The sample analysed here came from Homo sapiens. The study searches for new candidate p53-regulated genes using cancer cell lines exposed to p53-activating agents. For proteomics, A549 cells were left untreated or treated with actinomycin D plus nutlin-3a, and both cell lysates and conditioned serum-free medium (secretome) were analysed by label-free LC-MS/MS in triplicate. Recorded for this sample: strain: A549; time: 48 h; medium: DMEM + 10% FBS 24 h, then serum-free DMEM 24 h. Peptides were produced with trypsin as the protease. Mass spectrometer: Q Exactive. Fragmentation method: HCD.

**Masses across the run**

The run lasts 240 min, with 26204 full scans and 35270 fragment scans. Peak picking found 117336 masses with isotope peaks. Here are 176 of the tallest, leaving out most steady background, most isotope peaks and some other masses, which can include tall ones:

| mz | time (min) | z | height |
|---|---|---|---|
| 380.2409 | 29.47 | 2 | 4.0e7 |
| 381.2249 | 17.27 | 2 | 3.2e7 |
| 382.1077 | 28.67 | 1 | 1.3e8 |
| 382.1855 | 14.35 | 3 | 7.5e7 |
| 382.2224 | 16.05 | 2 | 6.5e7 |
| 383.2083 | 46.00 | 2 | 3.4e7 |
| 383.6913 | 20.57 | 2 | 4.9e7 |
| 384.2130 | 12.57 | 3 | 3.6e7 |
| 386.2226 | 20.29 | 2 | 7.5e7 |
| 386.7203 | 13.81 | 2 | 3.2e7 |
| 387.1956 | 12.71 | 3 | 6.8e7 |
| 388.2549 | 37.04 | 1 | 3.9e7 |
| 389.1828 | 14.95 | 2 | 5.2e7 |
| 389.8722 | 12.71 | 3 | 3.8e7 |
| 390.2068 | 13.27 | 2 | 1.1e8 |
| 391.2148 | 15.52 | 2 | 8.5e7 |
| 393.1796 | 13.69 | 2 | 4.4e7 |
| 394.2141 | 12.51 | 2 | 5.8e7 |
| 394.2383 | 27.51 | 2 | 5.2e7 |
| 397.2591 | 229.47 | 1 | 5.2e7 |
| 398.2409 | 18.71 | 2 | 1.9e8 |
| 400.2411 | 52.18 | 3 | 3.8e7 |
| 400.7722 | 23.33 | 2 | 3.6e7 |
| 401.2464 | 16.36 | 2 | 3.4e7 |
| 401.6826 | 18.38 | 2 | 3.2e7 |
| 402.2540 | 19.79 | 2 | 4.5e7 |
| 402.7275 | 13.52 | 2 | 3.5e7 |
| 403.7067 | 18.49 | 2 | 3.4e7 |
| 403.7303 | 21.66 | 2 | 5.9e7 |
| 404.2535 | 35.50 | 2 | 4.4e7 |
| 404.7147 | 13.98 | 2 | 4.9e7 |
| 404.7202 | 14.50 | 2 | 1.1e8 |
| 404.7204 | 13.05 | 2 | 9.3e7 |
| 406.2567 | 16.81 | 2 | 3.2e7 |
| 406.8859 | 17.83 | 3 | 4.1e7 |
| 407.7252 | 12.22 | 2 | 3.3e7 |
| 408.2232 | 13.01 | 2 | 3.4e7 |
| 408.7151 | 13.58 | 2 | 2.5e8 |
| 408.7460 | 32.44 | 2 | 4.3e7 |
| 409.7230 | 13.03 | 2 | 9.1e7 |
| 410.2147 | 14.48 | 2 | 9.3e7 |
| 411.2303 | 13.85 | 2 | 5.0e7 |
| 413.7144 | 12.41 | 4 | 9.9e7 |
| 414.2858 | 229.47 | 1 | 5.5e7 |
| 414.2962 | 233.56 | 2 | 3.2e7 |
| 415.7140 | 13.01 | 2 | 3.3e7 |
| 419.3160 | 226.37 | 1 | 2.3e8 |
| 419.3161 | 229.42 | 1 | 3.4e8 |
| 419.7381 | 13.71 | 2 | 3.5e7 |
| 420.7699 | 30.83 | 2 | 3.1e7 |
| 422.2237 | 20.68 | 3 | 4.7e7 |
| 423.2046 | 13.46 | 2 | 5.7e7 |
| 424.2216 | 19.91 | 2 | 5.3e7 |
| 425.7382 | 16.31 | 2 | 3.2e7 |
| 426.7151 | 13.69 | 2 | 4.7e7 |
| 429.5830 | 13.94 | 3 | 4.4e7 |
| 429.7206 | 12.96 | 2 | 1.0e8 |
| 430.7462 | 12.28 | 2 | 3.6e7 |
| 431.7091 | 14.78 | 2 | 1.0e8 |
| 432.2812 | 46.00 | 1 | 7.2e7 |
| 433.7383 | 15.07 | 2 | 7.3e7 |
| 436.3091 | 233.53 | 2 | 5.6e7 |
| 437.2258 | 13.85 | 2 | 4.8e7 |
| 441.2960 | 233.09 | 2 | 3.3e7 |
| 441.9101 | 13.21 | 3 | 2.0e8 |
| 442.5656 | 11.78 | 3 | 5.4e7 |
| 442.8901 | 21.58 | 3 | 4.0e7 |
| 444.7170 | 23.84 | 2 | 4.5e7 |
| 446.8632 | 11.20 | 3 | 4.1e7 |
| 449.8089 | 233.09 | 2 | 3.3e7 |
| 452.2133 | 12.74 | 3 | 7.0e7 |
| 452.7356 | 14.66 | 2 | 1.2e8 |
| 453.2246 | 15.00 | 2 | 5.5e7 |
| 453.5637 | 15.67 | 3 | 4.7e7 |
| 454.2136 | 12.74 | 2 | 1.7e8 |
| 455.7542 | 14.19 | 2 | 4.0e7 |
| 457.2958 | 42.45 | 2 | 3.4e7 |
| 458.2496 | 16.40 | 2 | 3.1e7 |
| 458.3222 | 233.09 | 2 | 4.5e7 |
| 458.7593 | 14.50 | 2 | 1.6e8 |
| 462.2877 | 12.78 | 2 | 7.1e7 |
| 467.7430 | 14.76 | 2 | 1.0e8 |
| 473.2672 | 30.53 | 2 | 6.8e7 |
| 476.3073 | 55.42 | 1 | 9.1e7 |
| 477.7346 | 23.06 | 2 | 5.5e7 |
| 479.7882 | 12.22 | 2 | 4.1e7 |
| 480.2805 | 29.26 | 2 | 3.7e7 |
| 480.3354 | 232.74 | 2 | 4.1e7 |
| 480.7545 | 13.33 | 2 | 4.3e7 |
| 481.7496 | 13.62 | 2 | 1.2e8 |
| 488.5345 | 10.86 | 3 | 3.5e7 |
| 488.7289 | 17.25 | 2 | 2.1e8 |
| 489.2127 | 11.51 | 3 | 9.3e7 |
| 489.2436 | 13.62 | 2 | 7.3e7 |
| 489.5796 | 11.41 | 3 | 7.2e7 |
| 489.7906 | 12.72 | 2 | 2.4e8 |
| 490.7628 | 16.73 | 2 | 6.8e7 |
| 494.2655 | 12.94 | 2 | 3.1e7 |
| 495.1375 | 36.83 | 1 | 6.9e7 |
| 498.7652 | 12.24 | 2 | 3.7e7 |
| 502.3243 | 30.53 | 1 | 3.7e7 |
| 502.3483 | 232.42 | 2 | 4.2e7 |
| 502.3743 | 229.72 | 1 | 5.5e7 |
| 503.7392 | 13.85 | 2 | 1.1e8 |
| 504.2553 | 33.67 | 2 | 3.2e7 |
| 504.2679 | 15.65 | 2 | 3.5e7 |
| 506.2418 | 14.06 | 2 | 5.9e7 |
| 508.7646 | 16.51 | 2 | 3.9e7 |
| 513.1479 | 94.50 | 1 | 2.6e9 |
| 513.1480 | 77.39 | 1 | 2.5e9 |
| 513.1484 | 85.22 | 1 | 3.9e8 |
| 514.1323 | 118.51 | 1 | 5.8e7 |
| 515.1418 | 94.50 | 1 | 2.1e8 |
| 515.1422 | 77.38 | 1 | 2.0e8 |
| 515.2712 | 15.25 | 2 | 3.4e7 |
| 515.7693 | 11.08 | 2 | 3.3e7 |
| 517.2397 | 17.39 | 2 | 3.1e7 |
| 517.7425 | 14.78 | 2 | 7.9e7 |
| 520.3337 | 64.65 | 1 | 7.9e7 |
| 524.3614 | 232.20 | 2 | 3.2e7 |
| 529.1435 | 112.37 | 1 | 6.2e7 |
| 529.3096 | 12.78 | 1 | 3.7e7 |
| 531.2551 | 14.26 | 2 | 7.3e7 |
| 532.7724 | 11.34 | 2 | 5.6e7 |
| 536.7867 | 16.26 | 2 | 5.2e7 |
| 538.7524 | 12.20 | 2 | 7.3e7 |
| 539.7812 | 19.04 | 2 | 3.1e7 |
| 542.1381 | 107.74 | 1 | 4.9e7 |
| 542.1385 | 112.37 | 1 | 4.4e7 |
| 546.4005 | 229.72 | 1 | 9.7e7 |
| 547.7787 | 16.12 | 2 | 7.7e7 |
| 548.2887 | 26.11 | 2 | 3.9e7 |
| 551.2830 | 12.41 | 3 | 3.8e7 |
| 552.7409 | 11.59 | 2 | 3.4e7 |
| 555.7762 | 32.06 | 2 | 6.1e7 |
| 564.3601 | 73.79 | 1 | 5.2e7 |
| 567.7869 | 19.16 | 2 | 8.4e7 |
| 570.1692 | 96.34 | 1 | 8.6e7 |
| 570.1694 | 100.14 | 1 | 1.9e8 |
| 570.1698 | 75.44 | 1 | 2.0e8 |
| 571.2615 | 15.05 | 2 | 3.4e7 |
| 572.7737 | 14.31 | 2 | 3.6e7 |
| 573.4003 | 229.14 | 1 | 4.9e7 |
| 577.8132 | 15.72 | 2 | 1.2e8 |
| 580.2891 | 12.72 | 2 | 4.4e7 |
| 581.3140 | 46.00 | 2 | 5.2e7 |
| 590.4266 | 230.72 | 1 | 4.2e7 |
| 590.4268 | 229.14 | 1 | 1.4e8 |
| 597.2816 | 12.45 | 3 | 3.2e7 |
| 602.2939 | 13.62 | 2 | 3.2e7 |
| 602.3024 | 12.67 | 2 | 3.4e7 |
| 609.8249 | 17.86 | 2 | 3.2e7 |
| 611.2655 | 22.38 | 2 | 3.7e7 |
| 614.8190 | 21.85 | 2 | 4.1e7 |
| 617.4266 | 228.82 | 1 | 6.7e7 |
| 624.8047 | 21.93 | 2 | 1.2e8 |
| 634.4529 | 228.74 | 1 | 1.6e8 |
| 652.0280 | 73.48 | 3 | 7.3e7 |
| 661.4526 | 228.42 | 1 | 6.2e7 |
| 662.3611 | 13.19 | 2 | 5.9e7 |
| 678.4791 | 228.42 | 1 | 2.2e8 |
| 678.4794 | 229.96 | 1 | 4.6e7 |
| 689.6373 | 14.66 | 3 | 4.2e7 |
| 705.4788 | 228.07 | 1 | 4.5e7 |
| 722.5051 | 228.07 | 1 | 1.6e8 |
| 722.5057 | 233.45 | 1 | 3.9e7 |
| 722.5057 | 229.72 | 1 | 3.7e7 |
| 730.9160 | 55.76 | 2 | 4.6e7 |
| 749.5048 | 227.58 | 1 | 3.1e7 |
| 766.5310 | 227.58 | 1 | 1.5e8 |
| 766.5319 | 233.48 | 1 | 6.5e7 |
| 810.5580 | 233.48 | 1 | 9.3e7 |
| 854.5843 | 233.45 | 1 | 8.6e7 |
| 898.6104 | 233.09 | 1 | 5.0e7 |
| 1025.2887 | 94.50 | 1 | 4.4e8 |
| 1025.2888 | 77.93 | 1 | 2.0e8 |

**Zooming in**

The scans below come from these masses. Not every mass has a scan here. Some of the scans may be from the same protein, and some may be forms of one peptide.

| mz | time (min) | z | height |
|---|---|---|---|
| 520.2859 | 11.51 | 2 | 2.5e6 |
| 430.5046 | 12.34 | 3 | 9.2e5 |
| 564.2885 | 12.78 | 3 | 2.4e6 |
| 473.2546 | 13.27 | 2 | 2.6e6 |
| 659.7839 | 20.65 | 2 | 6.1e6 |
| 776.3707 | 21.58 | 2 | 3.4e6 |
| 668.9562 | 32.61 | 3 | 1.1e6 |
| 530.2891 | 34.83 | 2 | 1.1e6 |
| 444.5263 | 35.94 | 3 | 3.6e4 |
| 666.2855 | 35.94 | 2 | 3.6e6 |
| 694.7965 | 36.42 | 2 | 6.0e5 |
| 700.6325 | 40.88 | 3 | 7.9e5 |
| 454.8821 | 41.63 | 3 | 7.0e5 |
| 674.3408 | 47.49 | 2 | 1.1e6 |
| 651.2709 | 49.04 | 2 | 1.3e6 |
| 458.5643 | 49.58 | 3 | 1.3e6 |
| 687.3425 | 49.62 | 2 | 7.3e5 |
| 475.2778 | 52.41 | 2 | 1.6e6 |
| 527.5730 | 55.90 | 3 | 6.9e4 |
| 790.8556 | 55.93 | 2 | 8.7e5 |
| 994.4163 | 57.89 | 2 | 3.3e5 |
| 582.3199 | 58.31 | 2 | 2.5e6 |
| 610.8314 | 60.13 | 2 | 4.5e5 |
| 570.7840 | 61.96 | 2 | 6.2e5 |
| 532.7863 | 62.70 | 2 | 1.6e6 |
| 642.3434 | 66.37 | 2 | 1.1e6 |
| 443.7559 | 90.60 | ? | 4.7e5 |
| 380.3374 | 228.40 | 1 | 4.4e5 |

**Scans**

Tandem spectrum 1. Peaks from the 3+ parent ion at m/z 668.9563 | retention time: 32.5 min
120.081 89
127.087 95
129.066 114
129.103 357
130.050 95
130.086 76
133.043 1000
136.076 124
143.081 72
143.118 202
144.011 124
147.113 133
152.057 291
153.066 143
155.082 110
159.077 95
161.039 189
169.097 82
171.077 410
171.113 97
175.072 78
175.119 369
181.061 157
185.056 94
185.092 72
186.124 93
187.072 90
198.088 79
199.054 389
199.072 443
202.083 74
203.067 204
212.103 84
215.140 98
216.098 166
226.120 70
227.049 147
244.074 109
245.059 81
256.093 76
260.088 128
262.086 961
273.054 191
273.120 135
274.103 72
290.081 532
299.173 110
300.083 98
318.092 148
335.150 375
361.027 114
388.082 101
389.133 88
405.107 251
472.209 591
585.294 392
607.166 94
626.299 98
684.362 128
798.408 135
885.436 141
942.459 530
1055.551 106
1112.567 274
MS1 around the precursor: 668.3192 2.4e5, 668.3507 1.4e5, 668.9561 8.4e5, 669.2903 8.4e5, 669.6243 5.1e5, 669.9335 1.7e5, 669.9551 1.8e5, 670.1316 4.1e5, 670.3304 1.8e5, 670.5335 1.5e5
Fragment assignments: 175.119 y1; 335.150 y2; 472.209 y3; 585.294 y4; 684.362 y5; 798.408 y6; 885.436 y7; 942.459 y8; 1055.551 y9; 1112.567 y10; 290.081 b2; 405.107 b3; 607.166 b5; 133.043 a1; 262.086 a2; 143.118 int(GL-CO); 159.077 int(AS); 171.113 int(GL); 175.072 int(DS-CO); 185.056 int(DS-H2O); 187.072 int(DA); 198.088 int(SQ-H2O); 202.083 int(SN); 203.067 int(DS); 216.098 int(SQ); 256.093 int(SDA-H2O); 273.120 int(SQG); 274.103 int(SDA); 299.173 int(QGL); 300.083 int(DSD-H2O); 318.092 int(DSD); 389.133 int(DSDA)
Best candidate: C[+57.0215]EDSDASQGLGSNVIHC[+57.0215]R
Probability: 99%
Protein: Pappalysin-1 (PAPPA, Q13219)

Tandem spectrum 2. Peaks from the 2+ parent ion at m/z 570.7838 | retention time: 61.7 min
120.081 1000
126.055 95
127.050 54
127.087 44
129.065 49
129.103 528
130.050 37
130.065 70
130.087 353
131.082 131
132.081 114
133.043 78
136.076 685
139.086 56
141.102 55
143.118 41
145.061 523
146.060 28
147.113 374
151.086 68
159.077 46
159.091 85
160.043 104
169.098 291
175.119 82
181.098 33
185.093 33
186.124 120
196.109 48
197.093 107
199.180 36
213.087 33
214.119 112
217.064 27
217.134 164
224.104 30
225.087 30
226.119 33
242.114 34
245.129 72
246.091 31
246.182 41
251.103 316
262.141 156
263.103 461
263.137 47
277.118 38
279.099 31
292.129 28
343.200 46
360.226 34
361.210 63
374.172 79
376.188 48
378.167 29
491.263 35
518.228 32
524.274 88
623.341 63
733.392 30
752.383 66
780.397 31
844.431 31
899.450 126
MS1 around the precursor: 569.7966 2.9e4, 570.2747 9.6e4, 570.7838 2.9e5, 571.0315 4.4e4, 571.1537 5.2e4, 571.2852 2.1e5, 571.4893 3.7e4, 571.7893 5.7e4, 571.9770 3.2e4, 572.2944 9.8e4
Fragment assignments: 147.113 y1; 262.141 y2; 361.210 y3; 524.274 y4; 623.341 y5; 752.383 y6; 899.450 y7; 145.061 b1; 242.114 b2; 518.228 b4; 129.103 y1-H2O; 130.087 y1-NH3; 343.200 y3-H2O; 224.104 b2-H2O; 214.119 a2; 217.134 int(PF-CO); 245.129 int(PF); 263.137 int(VY); 277.118 int(FE); 374.172 int(PFE); 376.188 int(FEV); 378.167 int(YVD); 120.081 F immonium; 136.076 Y immonium
Best candidate: [+57.0215]-SPFEVYVDK
Probability: 90%
Protein: Filamin-A (FLNA, P21333)

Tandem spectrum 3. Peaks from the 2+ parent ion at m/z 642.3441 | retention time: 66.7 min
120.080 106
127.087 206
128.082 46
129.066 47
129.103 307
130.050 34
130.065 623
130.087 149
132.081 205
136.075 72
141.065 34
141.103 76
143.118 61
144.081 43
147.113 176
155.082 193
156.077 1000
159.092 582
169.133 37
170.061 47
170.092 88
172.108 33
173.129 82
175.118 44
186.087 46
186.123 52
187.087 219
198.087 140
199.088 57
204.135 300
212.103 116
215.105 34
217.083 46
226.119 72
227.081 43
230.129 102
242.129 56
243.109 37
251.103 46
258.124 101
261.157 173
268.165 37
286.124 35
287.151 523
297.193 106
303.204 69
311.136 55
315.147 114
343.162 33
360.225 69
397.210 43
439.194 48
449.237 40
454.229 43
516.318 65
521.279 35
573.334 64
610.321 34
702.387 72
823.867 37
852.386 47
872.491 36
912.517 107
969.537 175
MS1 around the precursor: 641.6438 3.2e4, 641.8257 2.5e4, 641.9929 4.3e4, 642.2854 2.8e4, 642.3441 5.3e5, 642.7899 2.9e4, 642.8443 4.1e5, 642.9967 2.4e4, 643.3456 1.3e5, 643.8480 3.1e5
Fragment assignments: 147.113 y1; 204.135 y2; 303.204 y3; 516.318 y6; 702.387 y7; 872.491 y9; 969.537 y10; 258.124 b2; 315.147 b3; 129.103 y1-H2O; 130.087 y1-NH3; 186.123 y2-H2O; 230.129 a2; 287.151 a3; 212.103 int(GPG); 268.165 int(PGL); 454.229 int(PGLE[+57.0215]); 159.092 W immonium
Best candidate: AWGPGLE[+57.0215]GGVVGK
Probability: 40%
Lower-ranked matches: [+57.0215]-AWGPGLEGGVVGK, 15%; anything else, 45%
Same sequence; the site is what is uncertain.
Protein: Filamin-A (FLNA, P21333), if the peptide is right

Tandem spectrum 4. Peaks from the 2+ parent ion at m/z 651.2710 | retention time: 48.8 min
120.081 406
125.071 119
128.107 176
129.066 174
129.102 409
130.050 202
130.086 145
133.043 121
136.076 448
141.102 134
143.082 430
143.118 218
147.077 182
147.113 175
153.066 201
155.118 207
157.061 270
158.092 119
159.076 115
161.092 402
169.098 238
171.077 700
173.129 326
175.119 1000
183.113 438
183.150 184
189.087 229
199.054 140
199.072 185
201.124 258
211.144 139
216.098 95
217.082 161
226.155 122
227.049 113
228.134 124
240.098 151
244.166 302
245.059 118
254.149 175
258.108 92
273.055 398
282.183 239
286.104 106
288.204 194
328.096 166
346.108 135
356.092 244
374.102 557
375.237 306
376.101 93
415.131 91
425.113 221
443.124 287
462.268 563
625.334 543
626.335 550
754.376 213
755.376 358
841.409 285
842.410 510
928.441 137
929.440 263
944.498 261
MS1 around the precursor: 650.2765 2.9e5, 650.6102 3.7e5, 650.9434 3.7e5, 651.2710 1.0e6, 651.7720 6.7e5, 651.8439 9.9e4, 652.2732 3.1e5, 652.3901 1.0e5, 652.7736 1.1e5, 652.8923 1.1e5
Fragment assignments: 175.119 y1; 288.204 y2; 375.237 y3; 462.268 y4; 625.334 y5; 754.376 y6; 841.409 y7; 928.441 y8; 273.055 b2; 374.102 b3; 158.092 y1-NH3; 356.092 b3-H2O; 443.124 b4-H2O; 245.059 a2; 346.108 a3; 136.076 Y immonium
Best candidate: C[+39.9949]ETSSEYSSLR
Probability: 75%
Lower-ranked matches: anything else, 25%
Protein: Pro-neuregulin-1, membrane-bound isoform (NRG1, Q02297), if the peptide is right

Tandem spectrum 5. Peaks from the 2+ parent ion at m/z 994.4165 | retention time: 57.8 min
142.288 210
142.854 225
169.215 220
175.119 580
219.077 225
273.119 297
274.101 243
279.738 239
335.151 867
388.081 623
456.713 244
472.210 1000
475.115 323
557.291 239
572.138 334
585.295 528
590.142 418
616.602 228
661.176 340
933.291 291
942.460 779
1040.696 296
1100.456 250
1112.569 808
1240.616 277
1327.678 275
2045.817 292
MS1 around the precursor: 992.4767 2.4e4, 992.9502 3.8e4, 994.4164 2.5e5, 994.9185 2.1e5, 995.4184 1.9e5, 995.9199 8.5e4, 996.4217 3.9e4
Compared with scan 1, the neutral mass is about 17.03 Da lighter. Recurring here: that scan's y1, y2, y3, y4, y8 and y10. Moved by the same mass: that scan's b3 to 388.081, b5 to 590.142.
Fragment assignments: 175.119 y1; 335.151 y2; 472.210 y3; 585.295 y4; 942.460 y8; 1112.569 y10; 1240.616 y11; 388.081 b3; 475.115 b4; 590.142 b5; 661.176 b6; 933.291 b9; 572.138 b5-H2O; 273.119 int(SQG)
Best candidate: C[+39.9949]EDSDASQGLGSNVIHC[+57.0215]R
Probability: 70%
Lower-ranked matches: anything else, 30%
Protein: Pappalysin-1 (PAPPA, Q13219), if the peptide is right

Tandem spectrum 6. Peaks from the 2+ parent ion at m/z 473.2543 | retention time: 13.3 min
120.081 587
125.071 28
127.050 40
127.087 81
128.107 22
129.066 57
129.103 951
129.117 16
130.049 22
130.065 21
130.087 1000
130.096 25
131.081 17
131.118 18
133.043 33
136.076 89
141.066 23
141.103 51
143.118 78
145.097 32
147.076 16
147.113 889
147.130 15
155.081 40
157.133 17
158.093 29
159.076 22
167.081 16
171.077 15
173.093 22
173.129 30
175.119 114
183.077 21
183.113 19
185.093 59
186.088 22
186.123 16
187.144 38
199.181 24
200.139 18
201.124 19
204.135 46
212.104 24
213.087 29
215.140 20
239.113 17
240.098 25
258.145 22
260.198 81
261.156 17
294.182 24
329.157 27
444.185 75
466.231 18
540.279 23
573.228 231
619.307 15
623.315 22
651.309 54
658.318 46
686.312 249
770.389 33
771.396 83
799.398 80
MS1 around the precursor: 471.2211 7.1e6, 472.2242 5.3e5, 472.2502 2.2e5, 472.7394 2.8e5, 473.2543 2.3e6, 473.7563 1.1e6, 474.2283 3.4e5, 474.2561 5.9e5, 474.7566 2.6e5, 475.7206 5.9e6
Fragment assignments: 147.113 y1; 260.198 y2; 329.157 b2; 444.185 b3; 573.228 b4; 686.312 b5; 799.398 b6; 129.103 y1-H2O; 130.087 y1-NH3; 771.396 y6-H2O; 658.318 a5
Best candidate: RD[+57.0215]DELIK
Probability: 30%
Lower-ranked matches: [+57.0215]-RDDELIK, 20%; anything else, 50%
Same sequence; the site is what is uncertain.
Protein: Pappalysin-1 (PAPPA, Q13219), if the peptide is right

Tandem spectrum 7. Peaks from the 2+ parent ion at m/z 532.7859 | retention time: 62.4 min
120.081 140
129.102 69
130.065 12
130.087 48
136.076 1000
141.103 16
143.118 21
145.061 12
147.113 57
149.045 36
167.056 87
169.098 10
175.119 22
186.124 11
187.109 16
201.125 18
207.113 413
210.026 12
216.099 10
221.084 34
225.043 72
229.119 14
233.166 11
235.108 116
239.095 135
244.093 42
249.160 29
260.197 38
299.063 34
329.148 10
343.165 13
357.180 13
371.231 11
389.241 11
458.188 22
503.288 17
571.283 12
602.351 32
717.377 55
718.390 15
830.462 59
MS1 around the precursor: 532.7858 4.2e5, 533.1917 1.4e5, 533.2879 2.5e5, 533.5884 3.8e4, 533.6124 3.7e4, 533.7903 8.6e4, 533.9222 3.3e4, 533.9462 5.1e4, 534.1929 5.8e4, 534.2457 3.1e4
Fragment assignments: 147.113 y1; 260.197 y2; 389.241 y3; 503.288 y4; 602.351 y5; 717.377 y6; 830.462 y7; 235.108 b2; 129.102 y1-H2O; 130.087 y1-NH3; 371.231 y3-H2O; 207.113 a2; 201.125 int(LD-CO); 216.099 int(NE-CO); 229.119 int(LD); 244.093 int(NE); 329.148 int(DVN); 357.180 int(NEL); 458.188 int(DVNE); 136.076 Y immonium
Best candidate: AYLDVNELK
Probability: 99%
Protein: Pappalysin-1 (PAPPA, Q13219)

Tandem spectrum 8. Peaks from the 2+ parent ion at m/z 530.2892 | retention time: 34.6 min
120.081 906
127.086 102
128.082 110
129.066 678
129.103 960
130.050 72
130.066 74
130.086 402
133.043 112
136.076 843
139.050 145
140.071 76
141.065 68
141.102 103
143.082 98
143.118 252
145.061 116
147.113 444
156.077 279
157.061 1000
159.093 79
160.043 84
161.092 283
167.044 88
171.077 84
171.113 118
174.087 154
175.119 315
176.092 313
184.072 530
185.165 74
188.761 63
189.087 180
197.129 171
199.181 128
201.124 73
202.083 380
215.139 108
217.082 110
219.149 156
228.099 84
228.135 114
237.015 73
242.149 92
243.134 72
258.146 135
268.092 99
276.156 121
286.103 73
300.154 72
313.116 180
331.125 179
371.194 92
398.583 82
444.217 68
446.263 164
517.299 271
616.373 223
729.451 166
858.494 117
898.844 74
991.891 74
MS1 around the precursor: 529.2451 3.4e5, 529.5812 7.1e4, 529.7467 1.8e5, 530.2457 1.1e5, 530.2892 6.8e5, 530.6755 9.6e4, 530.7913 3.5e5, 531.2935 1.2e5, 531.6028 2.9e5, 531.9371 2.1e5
Fragment assignments: 147.113 y1; 276.156 y2; 446.263 y4; 517.299 y5; 616.373 y6; 729.451 y7; 858.494 y8; 202.083 b2; 331.125 b3; 129.103 y1-H2O; 130.086 y1-NH3; 258.146 y2-H2O; 184.072 b2-H2O; 313.116 b3-H2O; 174.087 a2; 228.135 int(VAG); 242.149 int(AGL); 300.154 int(GLE); 371.194 int(AGLE)
Best candidate: [+57.0215]-GSEIVAGLEK
Probability: 70%
Lower-ranked matches: anything else, 30%
Protein: Progranulin (GRN, P28799), if the peptide is right

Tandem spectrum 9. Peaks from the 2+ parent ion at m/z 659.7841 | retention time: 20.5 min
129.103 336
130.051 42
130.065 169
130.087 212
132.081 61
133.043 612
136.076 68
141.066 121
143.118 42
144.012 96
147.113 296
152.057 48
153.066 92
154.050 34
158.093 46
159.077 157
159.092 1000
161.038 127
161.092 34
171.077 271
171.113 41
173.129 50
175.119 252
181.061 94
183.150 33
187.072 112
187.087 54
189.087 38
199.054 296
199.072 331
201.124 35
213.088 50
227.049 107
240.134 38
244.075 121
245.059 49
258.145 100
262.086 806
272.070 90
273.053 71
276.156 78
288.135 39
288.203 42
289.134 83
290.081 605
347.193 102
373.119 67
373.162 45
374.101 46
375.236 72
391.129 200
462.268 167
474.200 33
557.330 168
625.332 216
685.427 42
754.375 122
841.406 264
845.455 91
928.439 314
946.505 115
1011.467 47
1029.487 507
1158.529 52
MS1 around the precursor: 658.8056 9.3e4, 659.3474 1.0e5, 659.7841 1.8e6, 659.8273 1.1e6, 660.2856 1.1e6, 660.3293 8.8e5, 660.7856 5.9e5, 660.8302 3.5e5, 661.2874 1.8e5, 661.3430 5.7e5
Fragment assignments: 175.119 y1; 288.203 y2; 375.236 y3; 462.268 y4; 625.332 y5; 754.375 y6; 841.406 y7; 928.439 y8; 1029.487 y9; 1158.529 y10; 290.081 b2; 391.129 b3; 158.093 y1-NH3; 1011.467 y9-H2O; 272.070 b2-H2O; 373.119 b3-H2O; 133.043 a1; 262.086 a2; 161.092 int(TS-CO); 171.077 int(TS-H2O); 173.129 int(SL-CO); 189.087 int(TS); 201.124 int(SL); 136.076 Y immonium
Best candidate: C[+57.0215]ETSSEYSSLR
Probability: 99%
Protein: Pro-neuregulin-1, membrane-bound isoform (NRG1, Q02297)

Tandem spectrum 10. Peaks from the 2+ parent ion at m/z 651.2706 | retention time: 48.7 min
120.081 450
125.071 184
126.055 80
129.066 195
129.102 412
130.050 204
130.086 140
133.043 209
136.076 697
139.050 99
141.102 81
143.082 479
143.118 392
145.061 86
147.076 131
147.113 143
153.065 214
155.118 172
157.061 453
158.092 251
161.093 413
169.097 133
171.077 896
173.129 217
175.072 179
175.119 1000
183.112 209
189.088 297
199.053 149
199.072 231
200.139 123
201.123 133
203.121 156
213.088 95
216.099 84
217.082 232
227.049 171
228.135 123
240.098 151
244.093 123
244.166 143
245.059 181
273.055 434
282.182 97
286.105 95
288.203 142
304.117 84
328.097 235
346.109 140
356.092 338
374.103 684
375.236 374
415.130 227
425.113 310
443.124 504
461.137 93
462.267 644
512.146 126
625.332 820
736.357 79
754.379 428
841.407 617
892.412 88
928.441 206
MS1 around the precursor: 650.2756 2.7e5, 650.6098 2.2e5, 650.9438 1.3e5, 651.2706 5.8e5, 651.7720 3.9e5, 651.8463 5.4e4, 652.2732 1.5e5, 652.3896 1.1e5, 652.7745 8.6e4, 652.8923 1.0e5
Against scan 9, this peptide measures about 17.03 Da lighter. The peaks in common include that scan's y1, y2, y3, y4, y5, y6, y7 and y8. Shifted by that mass: that scan's b2 to 273.055, b3 to 374.103.
Fragment assignments: 175.119 y1; 288.203 y2; 375.236 y3; 462.267 y4; 625.332 y5; 754.379 y6; 841.407 y7; 928.441 y8; 273.055 b2; 374.103 b3; 461.137 b4; 158.092 y1-NH3; 736.357 y6-H2O; 356.092 b3-H2O; 443.124 b4-H2O; 245.059 a2; 346.109 a3; 147.076 int(SS-CO); 157.061 int(SS-H2O); 161.093 int(TS-CO); 171.077 int(TS-H2O); 173.129 int(SL-CO); 175.072 int(SS); 183.112 int(SL-H2O); 189.088 int(TS); 199.072 int(SE-H2O); 201.123 int(SL); 217.082 int(SE); 286.105 int(SSE-H2O); 304.117 int(SSE); 136.076 Y immonium
Best candidate: C[+39.9949]ETSSEYSSLR
Probability: 75%
Lower-ranked matches: anything else, 25%
Protein: Pro-neuregulin-1, membrane-bound isoform (NRG1, Q02297), if the peptide is right

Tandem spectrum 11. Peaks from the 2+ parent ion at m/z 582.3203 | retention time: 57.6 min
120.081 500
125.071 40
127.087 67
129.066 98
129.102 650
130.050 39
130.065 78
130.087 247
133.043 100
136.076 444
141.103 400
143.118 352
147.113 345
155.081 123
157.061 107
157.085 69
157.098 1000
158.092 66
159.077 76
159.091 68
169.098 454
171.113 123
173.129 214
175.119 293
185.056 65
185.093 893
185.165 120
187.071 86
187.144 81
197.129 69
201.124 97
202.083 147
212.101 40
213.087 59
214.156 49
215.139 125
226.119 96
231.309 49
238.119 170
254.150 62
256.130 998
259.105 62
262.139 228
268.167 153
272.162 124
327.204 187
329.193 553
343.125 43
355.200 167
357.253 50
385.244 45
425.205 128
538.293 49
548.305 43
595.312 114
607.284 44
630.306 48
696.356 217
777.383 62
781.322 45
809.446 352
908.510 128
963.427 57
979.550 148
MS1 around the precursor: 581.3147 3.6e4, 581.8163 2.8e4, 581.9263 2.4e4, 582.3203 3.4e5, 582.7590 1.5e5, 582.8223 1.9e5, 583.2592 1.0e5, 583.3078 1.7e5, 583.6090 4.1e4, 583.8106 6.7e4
Fragment assignments: 147.113 y1; 262.139 y2; 425.205 y3; 538.293 y4; 595.312 y5; 696.356 y6; 809.446 y7; 908.510 y8; 979.550 y9; 185.093 b2; 256.130 b3; 355.200 b4; 129.102 y1-H2O; 130.087 y1-NH3; 238.119 b3-H2O; 157.098 a2; 327.204 a4; 141.103 int(PA-CO); 143.118 int(AV-CO); 159.077 int(TG); 169.098 int(PA); 171.113 int(AV); 187.144 int(IT-CO); 197.129 int(IT-H2O); 215.139 int(IT); 254.150 int(ITG-H2O); 268.167 int(PAV); 272.162 int(ITG); 385.244 int(AVIT); 136.076 Y immonium
Best candidate: SPAVITGLYDK
Probability: 99%
Protein: Pappalysin-1 (PAPPA, Q13219)

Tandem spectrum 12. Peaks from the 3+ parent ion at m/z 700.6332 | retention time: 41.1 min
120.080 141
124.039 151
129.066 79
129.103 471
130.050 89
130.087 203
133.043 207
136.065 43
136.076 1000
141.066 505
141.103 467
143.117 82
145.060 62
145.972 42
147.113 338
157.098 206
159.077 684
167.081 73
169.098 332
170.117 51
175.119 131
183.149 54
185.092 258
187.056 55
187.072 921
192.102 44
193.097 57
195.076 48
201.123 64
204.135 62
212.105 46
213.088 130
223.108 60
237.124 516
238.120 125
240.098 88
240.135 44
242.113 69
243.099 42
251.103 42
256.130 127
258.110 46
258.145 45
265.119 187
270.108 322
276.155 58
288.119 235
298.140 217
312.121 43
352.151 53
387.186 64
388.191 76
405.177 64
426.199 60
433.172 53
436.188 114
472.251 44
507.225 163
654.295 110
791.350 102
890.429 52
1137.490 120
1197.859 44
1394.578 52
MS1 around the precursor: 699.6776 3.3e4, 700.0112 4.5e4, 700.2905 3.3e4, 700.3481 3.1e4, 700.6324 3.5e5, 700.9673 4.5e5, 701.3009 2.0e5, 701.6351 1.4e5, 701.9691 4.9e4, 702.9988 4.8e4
Fragment assignments: 147.113 y1; 276.155 y2; 436.188 y3; 507.225 y4; 654.295 y5; 791.350 y6; 890.429 y7; 1137.490 y9; 1394.578 y11; 187.072 b2; 288.119 b3; 129.103 y1-H2O; 130.087 y1-NH3; 258.145 y2-H2O; 270.108 b3-H2O; 433.172 b4-H2O; 159.077 a2; 141.103 int(PA-CO); 157.098 int(SP-CO); 167.081 int(SP-H2O); 169.098 int(PA); 185.092 int(SP); 223.108 int(YS-CO); 237.124 int(TY-CO); 238.120 int(SPA-H2O); 240.098 int(EQ-H2O); 251.103 int(YS); 256.130 int(SPA); 258.110 int(EQ); 265.119 int(TY); 298.140 int(PAE); 352.151 int(TYS); 426.199 int(PAEQ); 120.080 F immonium; 133.043 C(cam) immonium; 136.076 Y immonium
Best candidate: GETYSPAEQSC[+57.0215]VHFAC[+57.0215]EK
Probability: 99%
Protein: Pappalysin-1 (PAPPA, Q13219)

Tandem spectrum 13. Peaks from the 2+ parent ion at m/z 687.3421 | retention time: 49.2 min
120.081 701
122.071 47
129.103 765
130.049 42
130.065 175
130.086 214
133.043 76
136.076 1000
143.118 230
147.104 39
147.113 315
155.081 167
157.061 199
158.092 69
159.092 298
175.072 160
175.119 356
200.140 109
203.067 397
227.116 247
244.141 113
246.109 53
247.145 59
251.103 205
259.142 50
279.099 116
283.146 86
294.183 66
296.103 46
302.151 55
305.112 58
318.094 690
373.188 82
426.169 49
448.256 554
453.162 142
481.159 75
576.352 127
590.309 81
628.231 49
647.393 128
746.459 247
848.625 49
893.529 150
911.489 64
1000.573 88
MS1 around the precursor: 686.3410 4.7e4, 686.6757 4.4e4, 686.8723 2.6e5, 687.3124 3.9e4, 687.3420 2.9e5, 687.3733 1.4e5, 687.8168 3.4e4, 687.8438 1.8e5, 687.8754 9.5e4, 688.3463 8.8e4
Fragment assignments: 147.113 y1; 294.183 y2; 448.256 y4; 576.352 y5; 647.393 y6; 746.459 y7; 893.529 y8; 203.067 b2; 318.094 b3; 481.159 b4; 628.231 b5; 129.103 y1-H2O; 130.086 y1-NH3; 175.072 a2; 453.162 a4; 155.081 int(PG); 200.140 int(AK); 247.145 int(FV); 251.103 int(DY-CO); 279.099 int(DY); 302.151 int(PGF); 426.169 int(DYF); 120.081 F immonium; 136.076 Y immonium
Best candidate: SDDYFVAKPGFK
Probability: 99%
Protein: Platelet-derived growth factor D (PDGFD, Q9GZP0)

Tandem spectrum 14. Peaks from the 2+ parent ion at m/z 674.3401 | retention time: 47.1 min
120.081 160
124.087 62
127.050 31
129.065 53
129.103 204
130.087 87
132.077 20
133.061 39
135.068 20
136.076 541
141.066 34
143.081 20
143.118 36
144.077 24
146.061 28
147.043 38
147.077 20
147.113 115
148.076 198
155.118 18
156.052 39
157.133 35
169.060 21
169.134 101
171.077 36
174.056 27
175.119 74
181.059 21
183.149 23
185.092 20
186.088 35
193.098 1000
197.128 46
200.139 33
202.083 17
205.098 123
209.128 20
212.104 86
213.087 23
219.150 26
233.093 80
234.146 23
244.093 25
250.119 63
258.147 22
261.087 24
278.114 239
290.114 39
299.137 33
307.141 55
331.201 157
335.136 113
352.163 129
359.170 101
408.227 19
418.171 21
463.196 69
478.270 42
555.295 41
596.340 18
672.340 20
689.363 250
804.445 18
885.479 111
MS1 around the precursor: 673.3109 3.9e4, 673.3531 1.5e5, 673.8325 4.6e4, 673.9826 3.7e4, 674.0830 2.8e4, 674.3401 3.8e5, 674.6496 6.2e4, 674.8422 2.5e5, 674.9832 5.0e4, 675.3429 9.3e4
Fragment assignments: 147.113 y1; 234.146 y2; 331.201 y3; 478.270 y4; 689.363 y6; 885.479 y8; 278.114 b2; 335.136 b3; 463.196 b4; 129.103 y1-H2O; 130.087 y1-NH3; 672.340 y6-NH3; 555.295 y11-H2O^2+; 193.098 a1; 250.119 a2; 307.141 a3; 169.134 int(PV-CO); 185.092 int(PS); 186.088 int(GQ); 197.128 int(PV); 212.104 int(PN); 359.170 int(PNF); 408.227 int(PVPN); 120.081 F immonium; 136.076 Y immonium
Best candidate: [+57.0215]-YGGQPVPNFPSK
Probability: 70%
Lower-ranked matches: anything else, 30%
Protein: Filamin-A (FLNA, P21333), if the peptide is right

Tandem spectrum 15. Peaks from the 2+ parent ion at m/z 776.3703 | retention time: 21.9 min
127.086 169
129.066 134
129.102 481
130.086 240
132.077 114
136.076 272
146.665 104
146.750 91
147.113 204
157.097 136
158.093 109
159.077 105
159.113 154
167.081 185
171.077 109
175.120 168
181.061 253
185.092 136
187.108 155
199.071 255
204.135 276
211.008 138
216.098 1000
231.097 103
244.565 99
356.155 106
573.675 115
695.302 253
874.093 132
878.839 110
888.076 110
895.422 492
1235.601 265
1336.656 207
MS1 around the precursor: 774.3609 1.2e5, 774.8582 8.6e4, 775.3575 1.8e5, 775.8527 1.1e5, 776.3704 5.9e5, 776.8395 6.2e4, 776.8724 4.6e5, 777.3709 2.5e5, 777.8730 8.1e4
Fragment assignments: 147.113 y1; 204.135 y2; 695.302 y6; 895.422 y8; 1235.601 y12; 1336.656 y13; 216.098 b2; 129.102 y1-H2O; 130.086 y1-NH3; 187.108 y2-NH3; 199.071 b2-NH3; 356.155 b4-H2O; 157.097 int(PS-CO); 159.077 int(TG); 167.081 int(PS-H2O); 185.092 int(PS); 231.097 int(TE)
Best candidate: SQTGPSVTVTC[+57.0215]TEGK
Probability: 90%
Protein: Pappalysin-1 (PAPPA, Q13219)

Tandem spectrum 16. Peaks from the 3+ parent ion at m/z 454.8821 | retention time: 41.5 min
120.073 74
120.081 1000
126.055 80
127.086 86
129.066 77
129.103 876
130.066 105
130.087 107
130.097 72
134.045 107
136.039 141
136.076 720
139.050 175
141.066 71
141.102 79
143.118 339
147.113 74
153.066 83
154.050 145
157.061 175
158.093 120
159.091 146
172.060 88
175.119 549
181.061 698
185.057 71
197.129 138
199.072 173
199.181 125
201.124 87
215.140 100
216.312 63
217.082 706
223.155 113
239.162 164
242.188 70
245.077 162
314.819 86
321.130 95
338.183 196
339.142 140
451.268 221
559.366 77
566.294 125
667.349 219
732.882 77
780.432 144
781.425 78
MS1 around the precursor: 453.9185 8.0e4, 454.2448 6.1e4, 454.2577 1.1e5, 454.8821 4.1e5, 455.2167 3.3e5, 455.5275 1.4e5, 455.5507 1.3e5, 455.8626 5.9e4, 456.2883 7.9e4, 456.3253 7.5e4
Fragment assignments: 175.119 y1; 338.183 y2; 451.268 y3; 566.294 y4; 667.349 y5; 780.432 y6; 245.077 b2; 158.093 y1-NH3; 217.082 a2; 321.130 int(SNH-H2O); 339.142 int(SNH); 136.076 Y immonium
Best candidate: DESNHLTDLYR
Probability: 99%
Protein: Platelet-derived growth factor D (PDGFD, Q9GZP0)

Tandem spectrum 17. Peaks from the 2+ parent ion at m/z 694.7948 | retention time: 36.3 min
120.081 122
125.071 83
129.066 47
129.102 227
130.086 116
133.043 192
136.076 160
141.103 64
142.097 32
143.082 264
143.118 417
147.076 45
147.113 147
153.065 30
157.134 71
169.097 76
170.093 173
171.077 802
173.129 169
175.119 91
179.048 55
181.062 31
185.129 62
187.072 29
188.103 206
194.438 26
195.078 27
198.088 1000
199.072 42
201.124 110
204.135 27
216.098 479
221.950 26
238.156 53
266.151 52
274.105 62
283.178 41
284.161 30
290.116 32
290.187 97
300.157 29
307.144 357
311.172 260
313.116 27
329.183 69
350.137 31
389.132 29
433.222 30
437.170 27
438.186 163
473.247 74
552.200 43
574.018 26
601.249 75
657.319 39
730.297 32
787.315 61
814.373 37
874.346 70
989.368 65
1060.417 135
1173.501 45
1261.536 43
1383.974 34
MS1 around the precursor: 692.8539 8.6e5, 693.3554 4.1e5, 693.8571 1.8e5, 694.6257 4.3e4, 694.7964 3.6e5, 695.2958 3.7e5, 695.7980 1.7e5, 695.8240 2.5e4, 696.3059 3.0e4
Fragment assignments: 147.113 y1; 307.144 y2; 438.186 y3; 601.249 y4; 730.297 y5; 787.315 y6; 874.346 y7; 989.368 y8; 1060.417 y9; 1173.501 y10; 129.066 b1; 216.098 b2; 329.183 b3; 129.102 y1-H2O; 130.086 y1-NH3; 290.116 y2-NH3; 198.088 b2-H2O; 311.172 b3-H2O; 188.103 a2; 157.134 int(LA-CO); 173.129 int(SL-CO); 185.129 int(LA); 187.072 int(AD); 201.124 int(SL); 274.105 int(ADS); 300.157 int(LAD); 350.137 int(GEY); 389.132 int(DSGE); 437.170 int(SGEY); 133.043 C(cam) immonium; 136.076 Y immonium
Best candidate: [+57.0215]-ASLADSGEYMC[+57.0215]K
Probability: 85%
Lower-ranked matches: anything else, 15%
Protein: Pro-neuregulin-1, membrane-bound isoform (NRG1, Q02297)

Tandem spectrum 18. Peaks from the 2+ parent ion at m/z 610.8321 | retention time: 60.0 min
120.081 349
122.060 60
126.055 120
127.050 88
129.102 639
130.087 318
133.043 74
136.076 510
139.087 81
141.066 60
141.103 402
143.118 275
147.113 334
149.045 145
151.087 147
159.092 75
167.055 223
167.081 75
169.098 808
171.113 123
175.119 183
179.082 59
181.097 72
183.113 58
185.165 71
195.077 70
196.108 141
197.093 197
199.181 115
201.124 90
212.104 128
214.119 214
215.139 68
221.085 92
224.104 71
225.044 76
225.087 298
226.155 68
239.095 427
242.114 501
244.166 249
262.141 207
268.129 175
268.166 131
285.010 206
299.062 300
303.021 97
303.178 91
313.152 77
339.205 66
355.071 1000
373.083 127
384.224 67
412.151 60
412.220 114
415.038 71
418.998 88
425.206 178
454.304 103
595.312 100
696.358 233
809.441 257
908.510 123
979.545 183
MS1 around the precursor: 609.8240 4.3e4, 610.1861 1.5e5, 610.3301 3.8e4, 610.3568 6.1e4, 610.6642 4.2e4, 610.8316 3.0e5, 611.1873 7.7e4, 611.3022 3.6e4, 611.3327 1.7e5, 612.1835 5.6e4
Against scan 11, the neutral mass is about 57.02 Da heavier. The peaks in common include that scan's y1, y2, y3, y5, y6, y7, y8 and y9. Shifted by that mass: that scan's b2 to 242.114, b3 to 313.152, b4 to 412.220.
Fragment assignments: 147.113 y1; 262.141 y2; 425.206 y3; 595.312 y5; 696.358 y6; 809.441 y7; 908.510 y8; 979.545 y9; 242.114 b2; 313.152 b3; 412.220 b4; 129.102 y1-H2O; 130.087 y1-NH3; 224.104 b2-H2O; 214.119 a2; 384.224 a4; 268.166 int(PAV); 136.076 Y immonium
Best candidate: [+57.0215]-SPAVITGLYDK
Probability: 65%
Lower-ranked matches: anything else, 35%
Protein: Pappalysin-1 (PAPPA, Q13219), if the peptide is right

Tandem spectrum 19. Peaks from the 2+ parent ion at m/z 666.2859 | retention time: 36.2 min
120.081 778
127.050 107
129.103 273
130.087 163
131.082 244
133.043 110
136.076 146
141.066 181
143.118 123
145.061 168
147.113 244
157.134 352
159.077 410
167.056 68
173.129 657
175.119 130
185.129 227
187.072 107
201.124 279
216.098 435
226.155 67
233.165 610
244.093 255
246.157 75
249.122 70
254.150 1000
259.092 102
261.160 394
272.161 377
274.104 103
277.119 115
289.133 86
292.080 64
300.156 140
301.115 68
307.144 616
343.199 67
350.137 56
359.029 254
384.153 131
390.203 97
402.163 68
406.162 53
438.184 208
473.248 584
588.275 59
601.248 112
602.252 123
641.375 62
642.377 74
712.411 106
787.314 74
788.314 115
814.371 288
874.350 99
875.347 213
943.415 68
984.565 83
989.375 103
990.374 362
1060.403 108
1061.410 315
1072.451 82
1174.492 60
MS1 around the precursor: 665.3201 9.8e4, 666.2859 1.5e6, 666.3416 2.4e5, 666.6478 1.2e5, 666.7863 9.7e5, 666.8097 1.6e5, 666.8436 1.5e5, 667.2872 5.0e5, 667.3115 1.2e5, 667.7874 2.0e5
Against scan 17, this peptide measures about 57.02 Da lighter. Recurring here: that scan's y1, y2, y3, y4, y6, y7, y8 and y9. Moved by the same mass: that scan's b2 to 159.077, b3 to 272.161.
Fragment assignments: 147.113 y1; 307.144 y2; 438.184 y3; 601.248 y4; 787.314 y6; 874.350 y7; 989.375 y8; 1060.403 y9; 159.077 b2; 272.161 b3; 343.199 b4; 129.103 y1-H2O; 130.087 y1-NH3; 289.133 y2-H2O; 141.066 b2-H2O; 254.150 b3-H2O; 131.082 a2; 274.104 int(ADS); 300.156 int(LAD); 350.137 int(GEY); 133.043 C(cam) immonium; 136.076 Y immonium
Best candidate: ASLADSGEYMC[+57.0215]K
Probability: 99%
Protein: Pro-neuregulin-1, membrane-bound isoform (NRG1, Q02297)

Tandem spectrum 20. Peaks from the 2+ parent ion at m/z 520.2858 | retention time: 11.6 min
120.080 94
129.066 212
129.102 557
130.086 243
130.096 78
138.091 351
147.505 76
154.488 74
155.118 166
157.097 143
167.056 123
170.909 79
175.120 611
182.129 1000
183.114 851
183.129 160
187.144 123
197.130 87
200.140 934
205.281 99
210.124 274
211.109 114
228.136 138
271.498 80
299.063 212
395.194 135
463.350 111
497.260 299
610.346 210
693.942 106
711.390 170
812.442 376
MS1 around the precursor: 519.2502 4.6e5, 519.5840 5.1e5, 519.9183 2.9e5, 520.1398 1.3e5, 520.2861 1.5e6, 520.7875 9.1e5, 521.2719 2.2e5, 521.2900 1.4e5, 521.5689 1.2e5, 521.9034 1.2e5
Fragment assignments: 175.120 y1; 497.260 y4; 610.346 y5; 711.390 y6; 812.442 y7; 228.136 b2; 210.124 b2-H2O; 211.109 b2-NH3; 200.140 a2
Best candidate: QVTTINAHR
Probability: 99%
Protein: Pappalysin-1 (PAPPA, Q13219)

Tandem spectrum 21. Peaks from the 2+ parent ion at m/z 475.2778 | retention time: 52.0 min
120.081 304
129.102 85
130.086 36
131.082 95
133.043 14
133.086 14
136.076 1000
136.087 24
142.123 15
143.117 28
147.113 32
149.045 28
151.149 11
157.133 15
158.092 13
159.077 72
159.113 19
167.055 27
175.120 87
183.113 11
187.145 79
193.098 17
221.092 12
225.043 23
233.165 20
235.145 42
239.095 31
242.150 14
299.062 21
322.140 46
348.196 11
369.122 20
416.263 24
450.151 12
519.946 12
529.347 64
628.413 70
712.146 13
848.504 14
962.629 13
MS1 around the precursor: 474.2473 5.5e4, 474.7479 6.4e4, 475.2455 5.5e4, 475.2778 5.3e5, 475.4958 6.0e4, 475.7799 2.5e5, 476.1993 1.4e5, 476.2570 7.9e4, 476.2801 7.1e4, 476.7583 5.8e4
Fragment assignments: 175.120 y1; 416.263 y3; 529.347 y4; 628.413 y5; 848.504 y7; 159.077 b2; 322.140 b3; 158.092 y1-NH3; 131.082 a2; 193.098 int(GY-CO); 221.092 int(GY); 242.150 int(LQ); 136.076 Y immonium
Best candidate: TGYVLQIR
Probability: 99%
Protein: Pappalysin-1 (PAPPA, Q13219)

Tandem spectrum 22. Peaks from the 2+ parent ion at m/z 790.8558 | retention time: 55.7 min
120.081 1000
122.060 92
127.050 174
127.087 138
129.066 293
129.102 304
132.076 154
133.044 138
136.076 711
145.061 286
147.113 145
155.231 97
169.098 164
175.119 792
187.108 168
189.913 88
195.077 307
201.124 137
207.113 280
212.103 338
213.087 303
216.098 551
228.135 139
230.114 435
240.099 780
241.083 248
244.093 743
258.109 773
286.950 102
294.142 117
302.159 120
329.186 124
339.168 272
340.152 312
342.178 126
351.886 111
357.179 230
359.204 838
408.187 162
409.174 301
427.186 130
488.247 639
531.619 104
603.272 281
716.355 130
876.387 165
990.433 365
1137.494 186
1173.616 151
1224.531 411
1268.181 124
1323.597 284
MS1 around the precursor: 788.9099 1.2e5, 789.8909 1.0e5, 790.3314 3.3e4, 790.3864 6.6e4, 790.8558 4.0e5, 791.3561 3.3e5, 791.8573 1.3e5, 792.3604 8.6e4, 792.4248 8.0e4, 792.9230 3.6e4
Fragment assignments: 175.119 y1; 359.204 y3; 488.247 y4; 603.272 y5; 716.355 y6; 876.387 y7; 990.433 y8; 1137.494 y9; 1224.531 y10; 1323.597 y11; 258.109 b2; 357.179 b3; 342.178 y3-NH3; 240.099 b2-H2O; 241.083 b2-NH3; 339.168 b3-H2O; 340.152 b3-NH3; 427.186 b4-NH3; 230.114 a2; 329.186 a3; 169.098 int(VS-H2O); 187.108 int(VS); 120.081 F immonium; 133.044 C(cam) immonium
Best candidate: QEVSFNC[+57.0215]IDEPSR
Probability: 99%
Protein: Pappalysin-1 (PAPPA, Q13219)

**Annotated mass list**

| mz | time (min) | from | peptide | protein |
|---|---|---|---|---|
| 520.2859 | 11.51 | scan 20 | QVTTINAHR | PAPPA |
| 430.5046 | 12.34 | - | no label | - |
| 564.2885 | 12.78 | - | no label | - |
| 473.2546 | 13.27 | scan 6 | RD[+57.0215]DELIK (only a guess) | PAPPA, if the peptide is right |
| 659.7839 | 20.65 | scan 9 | C[+57.0215]ETSSEYSSLR | NRG1 |
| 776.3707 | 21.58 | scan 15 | SQTGPSVTVTC[+57.0215]TEGK | PAPPA |
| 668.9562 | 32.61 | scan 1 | C[+57.0215]EDSDASQGLGSNVIHC[+57.0215]R | PAPPA |
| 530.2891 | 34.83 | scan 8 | [+57.0215]-GSEIVAGLEK (uncertain) | GRN, if the peptide is right |
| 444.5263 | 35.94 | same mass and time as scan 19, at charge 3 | ASLADSGEYMC[+57.0215]K | NRG1 |
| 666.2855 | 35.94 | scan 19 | ASLADSGEYMC[+57.0215]K | NRG1 |
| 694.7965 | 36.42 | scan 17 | [+57.0215]-ASLADSGEYMC[+57.0215]K | NRG1 |
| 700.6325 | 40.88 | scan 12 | GETYSPAEQSC[+57.0215]VHFAC[+57.0215]EK | PAPPA |
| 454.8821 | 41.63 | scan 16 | DESNHLTDLYR | PDGFD |
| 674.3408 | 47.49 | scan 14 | [+57.0215]-YGGQPVPNFPSK (uncertain) | FLNA, if the peptide is right |
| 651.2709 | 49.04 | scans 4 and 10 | C[+39.9949]ETSSEYSSLR (uncertain) | NRG1, if the peptide is right |
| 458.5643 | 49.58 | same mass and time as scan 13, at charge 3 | SDDYFVAKPGFK | PDGFD |
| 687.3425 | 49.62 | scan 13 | SDDYFVAKPGFK | PDGFD |
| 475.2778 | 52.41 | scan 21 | TGYVLQIR | PAPPA |
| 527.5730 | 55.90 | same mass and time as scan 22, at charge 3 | QEVSFNC[+57.0215]IDEPSR | PAPPA |
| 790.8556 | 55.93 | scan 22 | QEVSFNC[+57.0215]IDEPSR | PAPPA |
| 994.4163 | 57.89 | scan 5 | C[+39.9949]EDSDASQGLGSNVIHC[+57.0215]R (uncertain) | PAPPA, if the peptide is right |
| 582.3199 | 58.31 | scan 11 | SPAVITGLYDK | PAPPA |
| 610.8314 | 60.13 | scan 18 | [+57.0215]-SPAVITGLYDK (uncertain) | PAPPA, if the peptide is right |
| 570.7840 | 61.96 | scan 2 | [+57.0215]-SPFEVYVDK | FLNA |
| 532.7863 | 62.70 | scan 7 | AYLDVNELK | PAPPA |
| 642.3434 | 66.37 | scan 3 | AWGPGLE[+57.0215]GGVVGK (only a guess) | FLNA, if the peptide is right |
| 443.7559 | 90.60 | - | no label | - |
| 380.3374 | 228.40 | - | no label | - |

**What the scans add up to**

- Scans 1, 7, 11, 12, 15, 20, 21 and 22: 8 peptides of Pappalysin-1 (PAPPA, Q13219). These scans cover residues 133-143, 181-189, 494-502, 977-989, 1195-1212, 1244-1251, 1259-1273 and 1442-1459 of its 1627 residues. Scans 5, 6 and 18 may belong here too.
- Scans 9, 17 and 19: 2 peptides of Pro-neuregulin-1, membrane-bound isoform (NRG1, Q02297). These scans cover residues 57-67 and 102-113 of its 640 residues. Scans 4 and 10 may belong here too.
- Scans 13 and 16: 2 peptides of Platelet-derived growth factor D (PDGFD, Q9GZP0). These scans cover residues 41-51 and 153-164 of its 370 residues.